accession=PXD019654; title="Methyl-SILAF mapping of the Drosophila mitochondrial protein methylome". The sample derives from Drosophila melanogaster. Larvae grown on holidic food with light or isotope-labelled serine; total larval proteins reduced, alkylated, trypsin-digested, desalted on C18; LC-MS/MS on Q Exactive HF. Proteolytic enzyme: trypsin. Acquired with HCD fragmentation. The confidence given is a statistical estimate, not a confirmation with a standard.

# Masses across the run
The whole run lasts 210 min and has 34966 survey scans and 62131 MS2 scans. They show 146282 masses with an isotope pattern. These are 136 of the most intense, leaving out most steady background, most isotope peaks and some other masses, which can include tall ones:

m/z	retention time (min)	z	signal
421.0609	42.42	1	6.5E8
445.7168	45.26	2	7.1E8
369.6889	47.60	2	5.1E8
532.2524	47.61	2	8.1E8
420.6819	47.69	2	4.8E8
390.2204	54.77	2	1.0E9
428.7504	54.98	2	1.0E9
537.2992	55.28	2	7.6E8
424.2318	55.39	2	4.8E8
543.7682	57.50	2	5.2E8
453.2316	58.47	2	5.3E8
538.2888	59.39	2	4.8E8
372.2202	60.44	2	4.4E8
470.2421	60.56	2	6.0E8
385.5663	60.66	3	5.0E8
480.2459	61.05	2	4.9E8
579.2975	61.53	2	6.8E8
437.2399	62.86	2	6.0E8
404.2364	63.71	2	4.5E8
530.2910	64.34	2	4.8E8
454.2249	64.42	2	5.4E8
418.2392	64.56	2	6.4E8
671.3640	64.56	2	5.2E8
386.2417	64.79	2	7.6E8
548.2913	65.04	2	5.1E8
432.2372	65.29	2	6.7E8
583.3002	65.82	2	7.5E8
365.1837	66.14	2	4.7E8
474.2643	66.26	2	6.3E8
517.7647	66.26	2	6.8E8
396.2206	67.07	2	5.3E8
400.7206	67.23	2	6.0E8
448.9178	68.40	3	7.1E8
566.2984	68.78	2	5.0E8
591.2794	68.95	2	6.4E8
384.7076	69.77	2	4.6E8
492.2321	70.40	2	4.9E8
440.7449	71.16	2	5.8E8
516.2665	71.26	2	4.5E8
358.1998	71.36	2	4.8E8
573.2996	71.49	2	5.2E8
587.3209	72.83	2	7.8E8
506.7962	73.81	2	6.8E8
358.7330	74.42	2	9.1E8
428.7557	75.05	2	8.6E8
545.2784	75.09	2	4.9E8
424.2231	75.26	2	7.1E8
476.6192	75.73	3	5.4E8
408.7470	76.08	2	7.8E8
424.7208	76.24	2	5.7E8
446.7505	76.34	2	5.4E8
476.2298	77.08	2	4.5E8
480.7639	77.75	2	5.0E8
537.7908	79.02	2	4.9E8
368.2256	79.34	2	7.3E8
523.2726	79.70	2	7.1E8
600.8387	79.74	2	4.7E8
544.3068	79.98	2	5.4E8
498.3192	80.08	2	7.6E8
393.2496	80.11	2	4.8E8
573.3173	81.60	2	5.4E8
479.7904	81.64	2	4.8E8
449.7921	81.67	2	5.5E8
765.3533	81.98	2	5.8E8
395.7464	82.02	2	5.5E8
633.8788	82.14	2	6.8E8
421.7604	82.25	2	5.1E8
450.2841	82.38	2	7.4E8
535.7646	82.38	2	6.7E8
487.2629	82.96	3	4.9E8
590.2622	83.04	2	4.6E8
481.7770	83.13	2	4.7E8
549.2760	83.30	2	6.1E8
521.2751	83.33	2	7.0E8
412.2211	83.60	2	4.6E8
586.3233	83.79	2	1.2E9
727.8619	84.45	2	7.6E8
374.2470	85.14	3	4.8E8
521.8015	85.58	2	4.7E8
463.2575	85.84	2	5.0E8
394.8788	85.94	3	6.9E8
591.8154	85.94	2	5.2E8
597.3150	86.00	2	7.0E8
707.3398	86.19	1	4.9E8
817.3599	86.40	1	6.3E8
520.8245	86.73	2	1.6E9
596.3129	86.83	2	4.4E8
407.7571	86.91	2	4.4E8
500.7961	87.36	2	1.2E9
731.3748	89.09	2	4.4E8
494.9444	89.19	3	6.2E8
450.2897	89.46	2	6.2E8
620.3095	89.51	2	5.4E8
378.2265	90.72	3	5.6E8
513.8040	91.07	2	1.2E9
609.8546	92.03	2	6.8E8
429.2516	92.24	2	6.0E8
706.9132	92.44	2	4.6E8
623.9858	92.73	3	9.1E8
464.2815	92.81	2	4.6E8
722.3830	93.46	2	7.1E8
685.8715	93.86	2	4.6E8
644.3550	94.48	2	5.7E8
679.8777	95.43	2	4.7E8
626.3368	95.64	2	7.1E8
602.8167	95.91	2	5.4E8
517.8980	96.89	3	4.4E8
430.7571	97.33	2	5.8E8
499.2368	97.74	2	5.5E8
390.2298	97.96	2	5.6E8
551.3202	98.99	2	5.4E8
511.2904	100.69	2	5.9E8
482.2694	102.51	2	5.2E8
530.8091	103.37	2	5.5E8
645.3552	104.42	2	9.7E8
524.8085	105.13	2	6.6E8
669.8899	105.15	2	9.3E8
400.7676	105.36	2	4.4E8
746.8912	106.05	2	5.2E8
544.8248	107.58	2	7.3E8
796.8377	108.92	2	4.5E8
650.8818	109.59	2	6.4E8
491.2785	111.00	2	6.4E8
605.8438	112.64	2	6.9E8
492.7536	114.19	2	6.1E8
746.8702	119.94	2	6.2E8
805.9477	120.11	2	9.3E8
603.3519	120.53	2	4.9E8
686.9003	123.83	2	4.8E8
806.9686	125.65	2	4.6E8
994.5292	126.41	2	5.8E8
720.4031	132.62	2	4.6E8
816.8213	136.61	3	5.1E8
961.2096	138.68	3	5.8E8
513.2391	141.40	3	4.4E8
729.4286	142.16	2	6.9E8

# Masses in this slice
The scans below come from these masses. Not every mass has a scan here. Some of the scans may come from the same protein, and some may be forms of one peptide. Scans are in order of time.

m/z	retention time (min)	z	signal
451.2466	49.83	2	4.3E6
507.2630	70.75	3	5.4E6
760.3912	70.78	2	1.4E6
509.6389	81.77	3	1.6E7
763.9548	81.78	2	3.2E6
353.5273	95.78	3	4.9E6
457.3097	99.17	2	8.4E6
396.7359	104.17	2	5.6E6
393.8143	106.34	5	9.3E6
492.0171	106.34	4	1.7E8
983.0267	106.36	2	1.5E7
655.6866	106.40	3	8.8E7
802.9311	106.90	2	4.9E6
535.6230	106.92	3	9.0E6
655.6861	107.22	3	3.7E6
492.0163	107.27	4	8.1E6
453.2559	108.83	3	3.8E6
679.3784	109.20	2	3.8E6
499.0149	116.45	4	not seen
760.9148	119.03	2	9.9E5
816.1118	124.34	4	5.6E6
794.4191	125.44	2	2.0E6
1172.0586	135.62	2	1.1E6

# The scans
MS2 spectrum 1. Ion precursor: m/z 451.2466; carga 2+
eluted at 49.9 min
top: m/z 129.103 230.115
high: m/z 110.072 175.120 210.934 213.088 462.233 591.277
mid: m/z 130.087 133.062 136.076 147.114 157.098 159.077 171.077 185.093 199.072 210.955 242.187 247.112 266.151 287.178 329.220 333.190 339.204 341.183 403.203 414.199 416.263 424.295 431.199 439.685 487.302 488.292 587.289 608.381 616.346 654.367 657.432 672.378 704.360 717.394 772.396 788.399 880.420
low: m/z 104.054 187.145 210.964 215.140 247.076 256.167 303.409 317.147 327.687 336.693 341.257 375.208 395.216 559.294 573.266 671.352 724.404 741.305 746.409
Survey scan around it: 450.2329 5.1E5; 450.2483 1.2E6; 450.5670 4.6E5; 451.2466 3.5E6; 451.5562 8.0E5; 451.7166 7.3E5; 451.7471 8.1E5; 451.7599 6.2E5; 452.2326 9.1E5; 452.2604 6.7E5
Labelled peaks: y1 (133.062); y2 (230.115); y3 (317.147); y4 (414.199); y7 (788.399); b2 (242.187); b3 (341.257); b4 (488.292); b6 (672.378); b6^2+ (336.693); y2-NH3 (213.088); y7-CH4SO (724.404); b4-CH4SO (424.295); b6-CH4SO (608.381); b6-H2O (654.367); b6-H2O^2+ (327.687); internal KVM[+15.9949] (375.208); internal VM[+15.9949]PS (431.199); immonium M (104.054)
ID: IKVM[+15.9949]PSPN
Est. probability: 99%
Competing matches: n/a
Source protein: GM14349p (anon-WO0153538.36, Q9VAC1)

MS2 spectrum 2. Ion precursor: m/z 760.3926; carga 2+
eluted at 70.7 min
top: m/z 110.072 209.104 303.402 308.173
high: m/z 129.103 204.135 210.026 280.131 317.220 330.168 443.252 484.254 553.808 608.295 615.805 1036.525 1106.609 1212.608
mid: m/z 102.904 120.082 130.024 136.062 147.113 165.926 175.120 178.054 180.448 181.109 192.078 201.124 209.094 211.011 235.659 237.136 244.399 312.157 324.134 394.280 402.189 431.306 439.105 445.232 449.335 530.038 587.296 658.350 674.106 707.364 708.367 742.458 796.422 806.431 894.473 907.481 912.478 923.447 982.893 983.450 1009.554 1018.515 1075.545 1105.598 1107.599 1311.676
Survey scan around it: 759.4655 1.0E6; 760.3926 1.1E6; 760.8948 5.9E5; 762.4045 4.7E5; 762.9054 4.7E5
Labelled peaks: y5 (484.254); y9 (912.478); y10 (1075.545); y11 (1212.608); y12 (1311.676); b2 (209.104); b3 (308.173); b4 (445.232); b5 (608.295); b6 (707.364); b7 (806.431); b8 (907.481); b9 (1036.525); b10^2+ (587.296); b11^2+ (615.805); y9-H2O (894.473); b9-H2O (1018.515); a2 (181.109); internal VT (201.124); internal HV (237.136); internal VTE-H2O (312.157); internal EHG (324.134); internal VTE (330.168); immonium H (110.072)
ID: AHVHYVVTEHGIAS
Est. probability: 99%
Competing matches: n/a
Source protein: GM14349p (anon-WO0153538.36, Q9VAC1)

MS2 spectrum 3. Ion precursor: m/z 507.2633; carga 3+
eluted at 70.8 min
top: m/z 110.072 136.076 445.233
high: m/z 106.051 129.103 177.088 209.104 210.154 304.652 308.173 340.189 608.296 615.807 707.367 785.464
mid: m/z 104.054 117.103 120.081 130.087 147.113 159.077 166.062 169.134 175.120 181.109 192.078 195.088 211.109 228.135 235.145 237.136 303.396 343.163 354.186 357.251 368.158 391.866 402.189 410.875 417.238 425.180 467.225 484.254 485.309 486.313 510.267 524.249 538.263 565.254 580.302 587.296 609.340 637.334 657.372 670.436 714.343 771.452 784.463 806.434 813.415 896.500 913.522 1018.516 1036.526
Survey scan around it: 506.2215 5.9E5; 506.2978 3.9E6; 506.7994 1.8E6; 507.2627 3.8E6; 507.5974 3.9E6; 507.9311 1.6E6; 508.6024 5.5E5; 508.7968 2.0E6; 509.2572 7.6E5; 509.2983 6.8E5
The same neutral mass as scan 2, at another charge and at about the same time. Shared peaks include that scan's b4, b5, b6, b7, b9, b10^2+, b11^2+ and y5.
Labelled peaks: y1 (106.051); y2 (177.088); y5 (484.254); y7 (714.343); y8 (813.415); b2 (209.104); b3 (308.173); b4 (445.233); b5 (608.296); b5^2+ (304.652); b6 (707.367); b6^2+ (354.186); b7 (806.434); b9 (1036.526); b10^2+ (587.296); b11^2+ (615.807); y2-H2O (159.077); b9-H2O (1018.516); a2 (181.109); a4 (417.238); a5 (580.302); internal HG (195.088); internal HV (237.136); internal TEH (368.158); internal TEHG (425.180); internal VTEH (467.225); immonium H (110.072); immonium Y (136.076)
ID: AHVHYVVTEHGIAS
Est. probability: 99%
Competing matches: n/a
Source protein: GM14349p (anon-WO0153538.36, Q9VAC1)

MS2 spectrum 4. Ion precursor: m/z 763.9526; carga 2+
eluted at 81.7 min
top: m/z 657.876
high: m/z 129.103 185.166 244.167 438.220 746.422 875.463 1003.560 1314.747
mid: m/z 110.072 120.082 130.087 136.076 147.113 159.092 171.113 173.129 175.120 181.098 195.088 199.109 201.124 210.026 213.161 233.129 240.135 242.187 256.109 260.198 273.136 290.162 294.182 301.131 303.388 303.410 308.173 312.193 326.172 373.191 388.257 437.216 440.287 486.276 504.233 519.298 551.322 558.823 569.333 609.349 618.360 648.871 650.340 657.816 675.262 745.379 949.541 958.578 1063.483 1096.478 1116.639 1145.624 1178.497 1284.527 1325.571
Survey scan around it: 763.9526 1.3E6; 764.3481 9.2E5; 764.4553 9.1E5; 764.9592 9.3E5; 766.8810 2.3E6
Labelled peaks: y1 (175.120); y6 (618.360); y8 (746.422); y9 (875.463); y10 (1003.560); y11 (1116.639); y11^2+ (558.823); y12^2+ (609.349); y13 (1314.747); y13^2+ (657.876); b2 (213.161); y13-H2O^2+ (648.871); b10-NH3 (949.541); a2 (185.166); internal PTL-H2O (294.182); internal PTL (312.193); internal PTLK (440.287); internal PTLKE (569.333)
ID: IVPTLKEGAGVVTSR
Est. probability: 99%
Competing matches: n/a
Source protein: GM14349p (anon-WO0153538.36, Q9VAC1)

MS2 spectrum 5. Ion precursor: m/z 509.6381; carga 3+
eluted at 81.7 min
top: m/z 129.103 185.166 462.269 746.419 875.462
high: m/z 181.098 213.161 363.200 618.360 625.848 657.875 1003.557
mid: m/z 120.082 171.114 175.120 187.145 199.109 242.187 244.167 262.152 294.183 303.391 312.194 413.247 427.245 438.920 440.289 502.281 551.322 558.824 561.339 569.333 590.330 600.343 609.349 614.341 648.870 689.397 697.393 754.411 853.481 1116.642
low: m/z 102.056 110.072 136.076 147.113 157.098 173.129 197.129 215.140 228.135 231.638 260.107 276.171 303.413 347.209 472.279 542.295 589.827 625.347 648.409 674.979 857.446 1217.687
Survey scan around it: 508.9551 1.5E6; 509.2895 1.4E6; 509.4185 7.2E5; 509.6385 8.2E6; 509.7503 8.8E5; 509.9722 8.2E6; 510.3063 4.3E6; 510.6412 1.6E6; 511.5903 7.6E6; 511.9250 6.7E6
Same neutral mass as scan 4, in a different charge state and at about the same time. Shared peaks include scan 4's y6, y8, y9, y10, y11, y11^2+, y12^2+ and y13^2+.
Labelled peaks: y1 (175.120); y2 (262.152); y3 (363.200); y4 (462.269); y4^2+ (231.638); y5 (561.339); y6 (618.360); y7 (689.397); y8 (746.419); y9 (875.462); y10 (1003.557); y10^2+ (502.281); y11 (1116.642); y11^2+ (558.824); y12 (1217.687); y12^2+ (609.349); y13^2+ (657.875); y13^3+ (438.920); b2 (213.161); y6-H2O (600.343); y9-H2O (857.446); y13-H2O^2+ (648.870); a2 (185.166); internal GV-CO (129.103); internal GV (157.098); internal PT-CO (171.114); internal PT-H2O (181.098); internal TL-CO (187.145); internal VP (197.129); internal PT (199.109); internal TL (215.140); internal AGV (228.135); internal LK (242.187); internal PTL-H2O (294.183); internal PTL (312.194); internal PTLK (440.289); internal TLKE (472.279); internal PTLKE (569.333); immonium E (102.056)
ID: IVPTLKEGAGVVTSR
Est. probability: 99%
Competing matches: n/a
Source protein: GM14349p (anon-WO0153538.36, Q9VAC1)

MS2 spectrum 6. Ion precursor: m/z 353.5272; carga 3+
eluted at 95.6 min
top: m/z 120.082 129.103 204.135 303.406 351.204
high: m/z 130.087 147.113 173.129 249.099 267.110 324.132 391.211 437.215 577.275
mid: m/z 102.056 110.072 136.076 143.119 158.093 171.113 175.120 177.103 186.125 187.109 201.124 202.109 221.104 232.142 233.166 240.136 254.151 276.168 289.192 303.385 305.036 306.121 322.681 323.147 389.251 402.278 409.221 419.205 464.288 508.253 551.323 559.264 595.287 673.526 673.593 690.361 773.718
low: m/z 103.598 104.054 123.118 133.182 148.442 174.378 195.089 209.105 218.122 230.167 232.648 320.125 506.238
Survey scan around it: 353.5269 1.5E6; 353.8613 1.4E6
Labelled peaks: y1 (147.113); y2 (204.135); y3 (351.204); y4 (464.288); y4^2+ (232.648); y5 (551.323); b2 (267.110); b3 (324.132); b4 (437.215); b5 (508.253); b6 (595.287); y1-H2O (129.103); y1-NH3 (130.087); y2-H2O (186.125); y2-NH3 (187.109); b2-H2O (249.099); b3-H2O (306.121); b4-H2O (419.205); b6-H2O (577.275); b7-H2O (690.361); a1 (102.056); a4 (409.221); internal GI-CO (143.119); internal GI (171.113); internal SL-CO (173.129); internal HG (195.089); internal SL (201.124); immonium H (110.072); immonium F (120.082)
ID: EHGIASLFGK
Est. probability: 99%
Competing matches: n/a
Source protein: GM14349p (anon-WO0153538.36, Q9VAC1)

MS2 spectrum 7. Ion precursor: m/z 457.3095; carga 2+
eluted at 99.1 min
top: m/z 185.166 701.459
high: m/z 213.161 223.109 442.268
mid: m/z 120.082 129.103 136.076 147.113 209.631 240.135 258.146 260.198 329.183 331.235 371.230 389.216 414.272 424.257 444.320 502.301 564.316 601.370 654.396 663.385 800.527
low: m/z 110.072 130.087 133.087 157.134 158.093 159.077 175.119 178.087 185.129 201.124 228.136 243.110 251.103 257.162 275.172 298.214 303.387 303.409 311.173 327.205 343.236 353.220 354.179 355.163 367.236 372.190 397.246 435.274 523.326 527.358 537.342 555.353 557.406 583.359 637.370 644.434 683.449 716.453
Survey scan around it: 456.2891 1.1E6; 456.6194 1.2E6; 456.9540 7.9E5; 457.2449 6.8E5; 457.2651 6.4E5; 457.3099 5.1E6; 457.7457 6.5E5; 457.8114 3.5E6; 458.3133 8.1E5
Labelled peaks: y1 (147.113); y2 (260.198); y3 (331.235); y4 (444.320); y5 (557.406); y6 (644.434); y7 (701.459); y8 (800.527); b2 (213.161); y1-H2O (129.103); y1-NH3 (130.087); y7-H2O (683.449); a2 (185.166); internal IA-CO (157.134); internal IA (185.129); internal SI (201.124); internal GSI-H2O (240.135); internal GSI (258.146); internal IIA (298.214); internal GSII (371.230)
ID: LVGSIIAIK
Est. probability: 99%
Competing matches: n/a
Source protein: MIP28909p (CG40451-RA, E8NH43)

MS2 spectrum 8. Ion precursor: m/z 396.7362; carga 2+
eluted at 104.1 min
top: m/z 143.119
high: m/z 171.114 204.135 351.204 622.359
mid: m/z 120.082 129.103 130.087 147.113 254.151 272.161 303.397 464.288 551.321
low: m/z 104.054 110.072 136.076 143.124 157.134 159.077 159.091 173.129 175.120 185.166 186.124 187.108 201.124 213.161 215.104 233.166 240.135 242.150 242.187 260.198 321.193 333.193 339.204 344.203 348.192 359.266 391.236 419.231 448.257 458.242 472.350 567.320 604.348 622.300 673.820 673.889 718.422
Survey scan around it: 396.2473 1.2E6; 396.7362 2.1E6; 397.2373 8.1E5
Compared with scan 6, the neutral mass is about 266.10 Da lighter. The peaks in common include scan 6's y1, y2, y3, y4 and y5. Moved by the same mass: scan 6's b4 to 171.114 (b2 here), b5 to 242.150 (b3 here).
Labelled peaks: y1 (147.113); y2 (204.135); y3 (351.204); y4 (464.288); y5 (551.321); y6 (622.359); b2 (171.114); b3 (242.150); y1-H2O (129.103); y1-NH3 (130.087); y2-H2O (186.124); y2-NH3 (187.108); y3-H2O (333.193); y6-H2O (604.348); y7-NH3 (718.422); a2 (143.119); internal AS (159.077); internal SL-CO (173.129); internal SL (201.124); internal IAS-H2O (254.151); internal IAS (272.161); internal SLF (348.192); internal ASLF (419.231); immonium F (120.082)
ID: GIASLFGK
Est. probability: 99%
Competing matches: n/a
Source protein: GM14349p (anon-WO0153538.36, Q9VAC1)

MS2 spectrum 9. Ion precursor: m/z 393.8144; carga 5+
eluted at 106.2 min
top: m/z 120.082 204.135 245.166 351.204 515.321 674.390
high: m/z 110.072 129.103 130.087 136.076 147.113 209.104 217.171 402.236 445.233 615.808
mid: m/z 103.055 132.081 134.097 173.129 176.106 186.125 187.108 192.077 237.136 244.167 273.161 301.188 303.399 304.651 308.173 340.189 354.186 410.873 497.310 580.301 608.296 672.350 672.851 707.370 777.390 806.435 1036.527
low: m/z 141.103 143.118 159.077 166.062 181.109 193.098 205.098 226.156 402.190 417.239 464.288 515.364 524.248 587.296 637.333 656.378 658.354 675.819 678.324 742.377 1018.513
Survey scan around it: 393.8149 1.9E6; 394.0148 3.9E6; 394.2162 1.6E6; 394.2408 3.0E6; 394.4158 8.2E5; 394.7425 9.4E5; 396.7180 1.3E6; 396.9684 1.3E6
Relative to scan 2, this peptide measures about 445.26 Da heavier. The peaks in common include that scan's b3, b4, b5, b6, b7, b9, b10^2+ and b11^2+.
Labelled peaks: y1 (147.113); y2 (204.135); y3 (351.204); y3^2+ (176.106); y4 (464.288); b2 (209.104); b3 (308.173); b4 (445.233); b5 (608.296); b5^2+ (304.651); b6 (707.370); b6^2+ (354.186); b7 (806.435); b9 (1036.527); b10^2+ (587.296); b11^2+ (615.808); b11^3+ (410.873); b12^2+ (672.350); y1-H2O (129.103); y1-NH3 (130.087); y2-H2O (186.125); y2-NH3 (187.108); b9-H2O (1018.513); b14-H2O^2+ (742.377); a2 (181.109); a4 (417.239); a5 (580.301); internal AS (159.077); internal FG (205.098); internal HV (237.136); immonium H (110.072); immonium F (120.082); immonium Y (136.076); b12^2+ iso1 (672.851)
ID: AHVHYVVTEHGIASLFGK
Est. probability: 99%
Competing matches: n/a
Source protein: GM14349p (anon-WO0153538.36, Q9VAC1)

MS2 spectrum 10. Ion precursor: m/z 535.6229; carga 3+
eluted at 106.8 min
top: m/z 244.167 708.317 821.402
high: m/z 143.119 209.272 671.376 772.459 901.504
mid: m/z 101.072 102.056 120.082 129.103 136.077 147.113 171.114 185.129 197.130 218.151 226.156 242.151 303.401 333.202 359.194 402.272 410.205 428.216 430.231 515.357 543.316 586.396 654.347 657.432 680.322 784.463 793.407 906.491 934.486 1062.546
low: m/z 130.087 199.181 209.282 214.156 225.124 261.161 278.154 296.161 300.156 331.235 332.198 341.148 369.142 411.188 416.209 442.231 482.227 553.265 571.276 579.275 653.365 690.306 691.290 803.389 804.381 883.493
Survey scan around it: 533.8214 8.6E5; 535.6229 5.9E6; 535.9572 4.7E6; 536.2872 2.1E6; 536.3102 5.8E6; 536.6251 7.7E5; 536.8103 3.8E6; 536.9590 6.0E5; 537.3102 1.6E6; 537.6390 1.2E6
Labelled peaks: y1 (147.113); y2 (244.167); y3 (359.194); y4 (430.231); y5 (543.316); y6 (671.376); y7 (784.463); b3 (416.209); b4 (579.275); b5 (708.317); b6 (821.402); b7 (934.486); b8 (1062.546); y1-H2O (129.103); y1-NH3 (130.087); y2-H2O (226.156); y6-H2O (653.365); y6-NH3 (654.347); b5-H2O (690.306); b5-NH3 (691.290); b6-H2O (803.389); b6-NH3 (804.381); a1 (101.072); a5 (680.322); a6 (793.407); a7 (906.491); internal IA (185.129); internal IQ-CO (214.156); internal IQ (242.151); internal IAD (300.156); internal QIAD (428.216); immonium E (102.056); immonium Y (136.077)
ID: QRMYELIQIADPK
Est. probability: 99%
Competing matches: n/a
Source protein: GM14349p (anon-WO0153538.36, Q9VAC1)

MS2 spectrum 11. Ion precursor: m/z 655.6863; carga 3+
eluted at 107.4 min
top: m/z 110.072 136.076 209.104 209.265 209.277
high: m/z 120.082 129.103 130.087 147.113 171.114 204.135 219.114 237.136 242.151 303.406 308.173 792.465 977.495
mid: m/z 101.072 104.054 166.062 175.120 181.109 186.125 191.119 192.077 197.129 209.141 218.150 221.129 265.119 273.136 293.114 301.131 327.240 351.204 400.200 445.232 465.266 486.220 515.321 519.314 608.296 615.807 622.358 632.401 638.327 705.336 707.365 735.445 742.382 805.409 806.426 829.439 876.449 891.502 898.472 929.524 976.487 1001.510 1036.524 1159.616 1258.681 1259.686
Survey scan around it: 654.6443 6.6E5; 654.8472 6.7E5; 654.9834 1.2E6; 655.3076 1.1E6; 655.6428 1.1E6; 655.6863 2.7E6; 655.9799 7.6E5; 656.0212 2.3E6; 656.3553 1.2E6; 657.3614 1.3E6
Same neutral mass as scan 9, in a different charge state. Shared peaks include that scan's b5, b6, b7, b9, b11^2+, y1, y2 and y3.
Labelled peaks: y1 (147.113); y2 (204.135); y3 (351.204); y6 (622.358); y7 (735.445); y8 (792.465); y9 (929.524); y9^2+ (465.266); y11 (1159.616); y12 (1258.681); y15^2+ (829.439); b2 (209.104); b3 (308.173); b4 (445.232); b5 (608.296); b6 (707.365); b7 (806.426); b9 (1036.524); b11^2+ (615.807); y1-H2O (129.103); y1-NH3 (130.087); y2-H2O (186.125); b14-H2O^2+ (742.382); a2 (181.109); internal GI (171.114); internal HV-CO (209.141); internal HV (237.136); internal GIA (242.151); internal HY-CO (273.136); internal HY (301.131); internal VHY (400.200); immonium H (110.072); immonium F (120.082); immonium Y (136.076); y12 iso1 (1259.686)
ID: AHVHYVVTEHGIASLFGK
Est. probability: 99%
Competing matches: n/a
Source protein: GM14349p (anon-WO0153538.36, Q9VAC1)

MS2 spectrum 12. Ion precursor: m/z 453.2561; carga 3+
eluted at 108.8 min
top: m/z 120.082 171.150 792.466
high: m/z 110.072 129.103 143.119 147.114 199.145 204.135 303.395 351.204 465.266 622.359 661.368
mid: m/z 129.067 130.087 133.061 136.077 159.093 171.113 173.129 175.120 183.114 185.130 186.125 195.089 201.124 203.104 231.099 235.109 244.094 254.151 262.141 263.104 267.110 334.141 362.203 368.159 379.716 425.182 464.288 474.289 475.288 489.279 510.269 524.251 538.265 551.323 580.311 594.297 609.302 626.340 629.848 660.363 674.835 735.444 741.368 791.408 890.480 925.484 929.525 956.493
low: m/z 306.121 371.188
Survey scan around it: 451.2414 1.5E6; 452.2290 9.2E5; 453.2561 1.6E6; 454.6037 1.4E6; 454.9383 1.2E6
Compared with scan 6, the neutral mass is about 299.19 Da heavier. The peaks in common include that scan's y1, y2, y3, y4 and y5.
Labelled peaks: y1 (147.114); y2 (204.135); y3 (351.204); y4 (464.288); y5 (551.323); y6 (622.359); y7 (735.444); y8 (792.466); y9 (929.525); y9^2+ (465.266); y11^2+ (580.311); y12^2+ (629.848); b2 (199.145); y1-H2O (129.103); y1-NH3 (130.087); y2-H2O (186.125); a2 (171.150); internal GI-CO (143.119); internal GI (171.113); internal VT-CO (173.129); internal VT-H2O (183.114); internal IA (185.130); internal HG (195.089); internal VT (201.124); internal TE-CO (203.104); internal TE (231.099); internal EH (267.110); internal TEH (368.159); internal TEHG (425.182); immonium H (110.072); immonium F (120.082)
ID: VVTEHGIASLFGK
Est. probability: 99%
Competing matches: n/a
Source protein: GM14349p (anon-WO0153538.36, Q9VAC1)

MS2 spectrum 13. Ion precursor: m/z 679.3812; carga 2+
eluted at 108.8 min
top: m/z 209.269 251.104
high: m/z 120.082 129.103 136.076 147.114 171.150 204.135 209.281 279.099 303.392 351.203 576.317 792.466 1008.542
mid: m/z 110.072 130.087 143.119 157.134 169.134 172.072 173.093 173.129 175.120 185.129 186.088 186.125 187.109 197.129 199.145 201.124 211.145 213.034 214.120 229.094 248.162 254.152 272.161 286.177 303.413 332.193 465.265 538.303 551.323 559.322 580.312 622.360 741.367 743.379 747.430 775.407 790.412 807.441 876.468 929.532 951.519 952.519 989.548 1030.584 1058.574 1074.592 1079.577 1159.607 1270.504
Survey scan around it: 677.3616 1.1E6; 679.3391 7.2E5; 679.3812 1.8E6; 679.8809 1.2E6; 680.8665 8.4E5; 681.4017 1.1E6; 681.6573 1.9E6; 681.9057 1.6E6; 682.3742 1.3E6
The same neutral mass as scan 12, in a different charge state and at about the same time. The peaks in common include that scan's y2, y3, y5, y6, y8, y9, y9^2+ and y11^2+.
Labelled peaks: y1 (147.114); y2 (204.135); y3 (351.203); y5 (551.323); y6 (622.360); y8 (792.466); y9 (929.532); y9^2+ (465.265); y10 (1058.574); y11 (1159.607); y11^2+ (580.312); b2 (199.145); b8 (807.441); y1-H2O (129.103); y1-NH3 (130.087); y2-H2O (186.125); y2-NH3 (187.109); b9-H2O (876.468); b10-H2O (989.548); a2 (171.150); internal IAS-H2O (254.152); internal IAS (272.161); immonium H (110.072); immonium F (120.082)
ID: VVTEHGIASLFGK
Est. probability: 99%
Competing matches: n/a
Source protein: GM14349p (anon-WO0153538.36, Q9VAC1)

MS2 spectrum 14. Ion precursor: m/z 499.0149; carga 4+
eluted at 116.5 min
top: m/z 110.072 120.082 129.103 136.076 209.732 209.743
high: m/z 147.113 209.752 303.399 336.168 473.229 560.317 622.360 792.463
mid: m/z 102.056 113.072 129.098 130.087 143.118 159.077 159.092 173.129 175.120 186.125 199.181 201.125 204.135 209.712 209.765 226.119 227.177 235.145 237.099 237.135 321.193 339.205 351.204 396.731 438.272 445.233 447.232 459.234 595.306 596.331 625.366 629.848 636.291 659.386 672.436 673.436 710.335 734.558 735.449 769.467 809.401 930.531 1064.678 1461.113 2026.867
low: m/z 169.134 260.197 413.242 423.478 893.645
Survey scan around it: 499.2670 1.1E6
Compared with scan 11, the neutral mass is about 27.99 Da heavier. The peaks in common include scan 11's y1, y2, y3, y6, y7 and y8. Shifted by that mass: scan 11's b2 to 237.099, b3 to 336.168, b4 to 473.229, b5 to 636.291.
Labelled peaks: y1 (147.113); y2 (204.135); y3 (351.204); y6 (622.360); y7 (735.449); y8 (792.463); y8^2+ (396.731); y12^2+ (629.848); b2 (237.099); b3 (336.168); b4 (473.229); b5 (636.291); y1-H2O (129.103); y1-NH3 (130.087); y2-H2O (186.125); b8-H2O^2+ (459.234); a4 (445.233); internal AS (159.077); internal VT-CO (173.129); internal VT (201.125); internal HV (237.135); immonium E (102.056); immonium H (110.072); immonium F (120.082); immonium Y (136.076)
ID: [+27.9949]-AHVHYVVTEHGIASLFGK
Est. probability: 90%
Competing matches: n/a
Source protein: GM14349p (anon-WO0153538.36, Q9VAC1)

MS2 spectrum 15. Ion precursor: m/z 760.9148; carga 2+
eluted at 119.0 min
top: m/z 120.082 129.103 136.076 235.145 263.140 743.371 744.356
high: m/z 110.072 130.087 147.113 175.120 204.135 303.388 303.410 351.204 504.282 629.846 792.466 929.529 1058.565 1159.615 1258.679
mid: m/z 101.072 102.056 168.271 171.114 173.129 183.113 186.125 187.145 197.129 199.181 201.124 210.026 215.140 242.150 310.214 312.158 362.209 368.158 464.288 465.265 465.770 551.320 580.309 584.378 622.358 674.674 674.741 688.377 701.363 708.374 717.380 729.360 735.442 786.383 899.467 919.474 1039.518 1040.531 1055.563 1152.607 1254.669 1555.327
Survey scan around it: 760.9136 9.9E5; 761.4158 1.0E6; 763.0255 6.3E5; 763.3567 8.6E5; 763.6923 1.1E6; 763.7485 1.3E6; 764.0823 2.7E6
Against scan 13, the neutral mass is about 163.07 Da heavier. The peaks in common include scan 13's y5, y6, y8, y9, y9^2+, y10, y11 and y11^2+. Shifted by that mass: that scan's b2 to 362.209 (b3 here).
Labelled peaks: y1 (147.113); y2 (204.135); y3 (351.204); y4 (464.288); y5 (551.320); y6 (622.358); y7 (735.442); y8 (792.466); y9 (929.529); y9^2+ (465.265); y10 (1058.565); y11 (1159.615); y11^2+ (580.309); y12 (1258.679); y12^2+ (629.846); b2 (263.140); b3 (362.209); b6 (729.360); b7 (786.383); b8 (899.467); y1-H2O (129.103); y1-NH3 (130.087); y2-H2O (186.125); b10-H2O (1039.518); b11-H2O (1152.607); a2 (235.145); a6 (701.363); internal GI (171.114); internal VT-CO (173.129); internal VT-H2O (183.113); internal VT (201.124); internal GIA (242.150); internal TEH (368.158); immonium E (102.056); immonium H (110.072); immonium F (120.082); immonium Y (136.076)
ID: YVVTEHGIASLFGK
Est. probability: 99%
Competing matches: n/a
Source protein: GM14349p (anon-WO0153538.36, Q9VAC1)

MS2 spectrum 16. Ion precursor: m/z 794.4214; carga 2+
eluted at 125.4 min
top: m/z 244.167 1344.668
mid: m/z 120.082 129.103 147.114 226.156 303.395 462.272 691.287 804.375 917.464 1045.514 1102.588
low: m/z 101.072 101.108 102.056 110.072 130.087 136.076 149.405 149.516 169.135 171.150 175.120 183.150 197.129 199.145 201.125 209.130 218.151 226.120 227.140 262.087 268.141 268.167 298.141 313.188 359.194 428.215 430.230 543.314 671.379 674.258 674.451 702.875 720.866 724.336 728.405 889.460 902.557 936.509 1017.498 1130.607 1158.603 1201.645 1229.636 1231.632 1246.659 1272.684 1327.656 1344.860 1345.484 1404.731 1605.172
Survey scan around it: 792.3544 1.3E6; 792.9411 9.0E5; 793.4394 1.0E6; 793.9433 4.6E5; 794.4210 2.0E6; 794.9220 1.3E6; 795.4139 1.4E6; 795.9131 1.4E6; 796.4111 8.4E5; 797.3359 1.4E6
Relative to scan 10, this peptide measures about 17.02 Da lighter. Shared peaks include scan 10's y1, y2, y3, y4, y5 and y6. Moved by the same mass: scan 10's b5 to 691.287, b6 to 804.375, b7 to 917.464, b8 to 1045.514.
Labelled peaks: y1 (147.114); y2 (244.167); y3 (359.194); y4 (430.230); y5 (543.314); y6 (671.379); b2 (268.141); b5 (691.287); b6 (804.375); b7 (917.464); b8 (1045.514); b9 (1158.603); b10 (1229.636); b11 (1344.668); y1-H2O (129.103); y1-NH3 (130.087); y2-H2O (226.156); y2-NH3 (227.140); b5-NH3 (674.258); b11-NH3 (1327.656); a7 (889.460); a9 (1130.607); a10 (1201.645); internal QIA (313.188); internal QIAD (428.215); immonium Q (101.072); immonium K (101.108); immonium E (102.056); immonium Y (136.076)
ID: [-17.0265]-QRMYELIQIADPK
Est. probability: 99%
Competing matches: n/a
Source protein: GM14349p (anon-WO0153538.36, Q9VAC1)

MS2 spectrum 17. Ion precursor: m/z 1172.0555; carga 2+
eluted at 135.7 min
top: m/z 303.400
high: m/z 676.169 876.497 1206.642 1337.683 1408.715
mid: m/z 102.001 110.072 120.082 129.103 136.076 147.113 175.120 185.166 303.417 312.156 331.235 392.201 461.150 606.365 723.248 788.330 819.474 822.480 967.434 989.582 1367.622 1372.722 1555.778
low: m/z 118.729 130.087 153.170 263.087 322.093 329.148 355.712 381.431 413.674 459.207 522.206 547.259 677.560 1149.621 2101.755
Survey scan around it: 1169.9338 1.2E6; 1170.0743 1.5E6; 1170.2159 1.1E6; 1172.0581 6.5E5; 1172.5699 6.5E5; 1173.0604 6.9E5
Labelled peaks: y1 (147.113); y3 (331.235); y5 (606.365); y8 (819.474); y9 (876.497); y10 (989.582); y11 (1149.621); y12 (1206.642); y13 (1337.683); y14 (1408.715); y15 (1555.778); b8 (788.330); y1-H2O (129.103); y1-NH3 (130.087); a2 (185.166); immonium F (120.082)
ID: IVDDC[+57.0215]GGAFAMGC[+57.0215]IGGGVFQAIK
Est. probability: 99%
Competing matches: n/a
Source protein: MIP28909p (CG40451-RA, E8NH43)

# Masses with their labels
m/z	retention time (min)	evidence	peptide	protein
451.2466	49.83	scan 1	IKVM[+15.9949]PSPN	GM14349p (Q9VAC1)
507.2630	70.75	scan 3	AHVHYVVTEHGIAS	GM14349p (Q9VAC1)
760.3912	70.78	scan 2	AHVHYVVTEHGIAS	GM14349p (Q9VAC1)
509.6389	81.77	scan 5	IVPTLKEGAGVVTSR	GM14349p (Q9VAC1)
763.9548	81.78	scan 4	IVPTLKEGAGVVTSR	GM14349p (Q9VAC1)
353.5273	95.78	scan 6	EHGIASLFGK	GM14349p (Q9VAC1)
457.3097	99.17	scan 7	LVGSIIAIK	MIP28909p (E8NH43)
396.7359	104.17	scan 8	GIASLFGK	GM14349p (Q9VAC1)
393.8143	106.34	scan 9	AHVHYVVTEHGIASLFGK	GM14349p (Q9VAC1)
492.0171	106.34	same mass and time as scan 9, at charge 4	AHVHYVVTEHGIASLFGK	GM14349p (Q9VAC1)
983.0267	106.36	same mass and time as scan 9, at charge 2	AHVHYVVTEHGIASLFGK	GM14349p (Q9VAC1)
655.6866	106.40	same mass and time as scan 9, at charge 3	AHVHYVVTEHGIASLFGK	GM14349p (Q9VAC1)
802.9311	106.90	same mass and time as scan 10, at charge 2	QRMYELIQIADPK	GM14349p (Q9VAC1)
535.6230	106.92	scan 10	QRMYELIQIADPK	GM14349p (Q9VAC1)
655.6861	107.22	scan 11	AHVHYVVTEHGIASLFGK	GM14349p (Q9VAC1)
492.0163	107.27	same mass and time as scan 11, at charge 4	AHVHYVVTEHGIASLFGK	GM14349p (Q9VAC1)
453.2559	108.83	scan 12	VVTEHGIASLFGK	GM14349p (Q9VAC1)
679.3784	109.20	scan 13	VVTEHGIASLFGK	GM14349p (Q9VAC1)
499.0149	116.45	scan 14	[+27.9949]-AHVHYVVTEHGIASLFGK	GM14349p (Q9VAC1)
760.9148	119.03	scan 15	YVVTEHGIASLFGK	GM14349p (Q9VAC1)
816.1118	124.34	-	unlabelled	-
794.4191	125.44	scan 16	[-17.0265]-QRMYELIQIADPK	GM14349p (Q9VAC1)
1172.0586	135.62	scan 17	IVDDC[+57.0215]GGAFAMGC[+57.0215]IGGGVFQAIK	MIP28909p (E8NH43)

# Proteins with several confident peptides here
- Scans 1, 2, 3, 4, 5, 6, 8, 9, 10, 11, 12, 13, 14, 15 and 16: 9 peptides of GM14349p (anon-WO0153538.36, Q9VAC1). These scans cover residues 409-441, 445-457 and 470-477 of its 477 residues.
- Scans 7 and 17: 2 peptides of MIP28909p (CG40451-RA, E8NH43). These scans cover residues 14-36 and 49-57 of its 174 residues.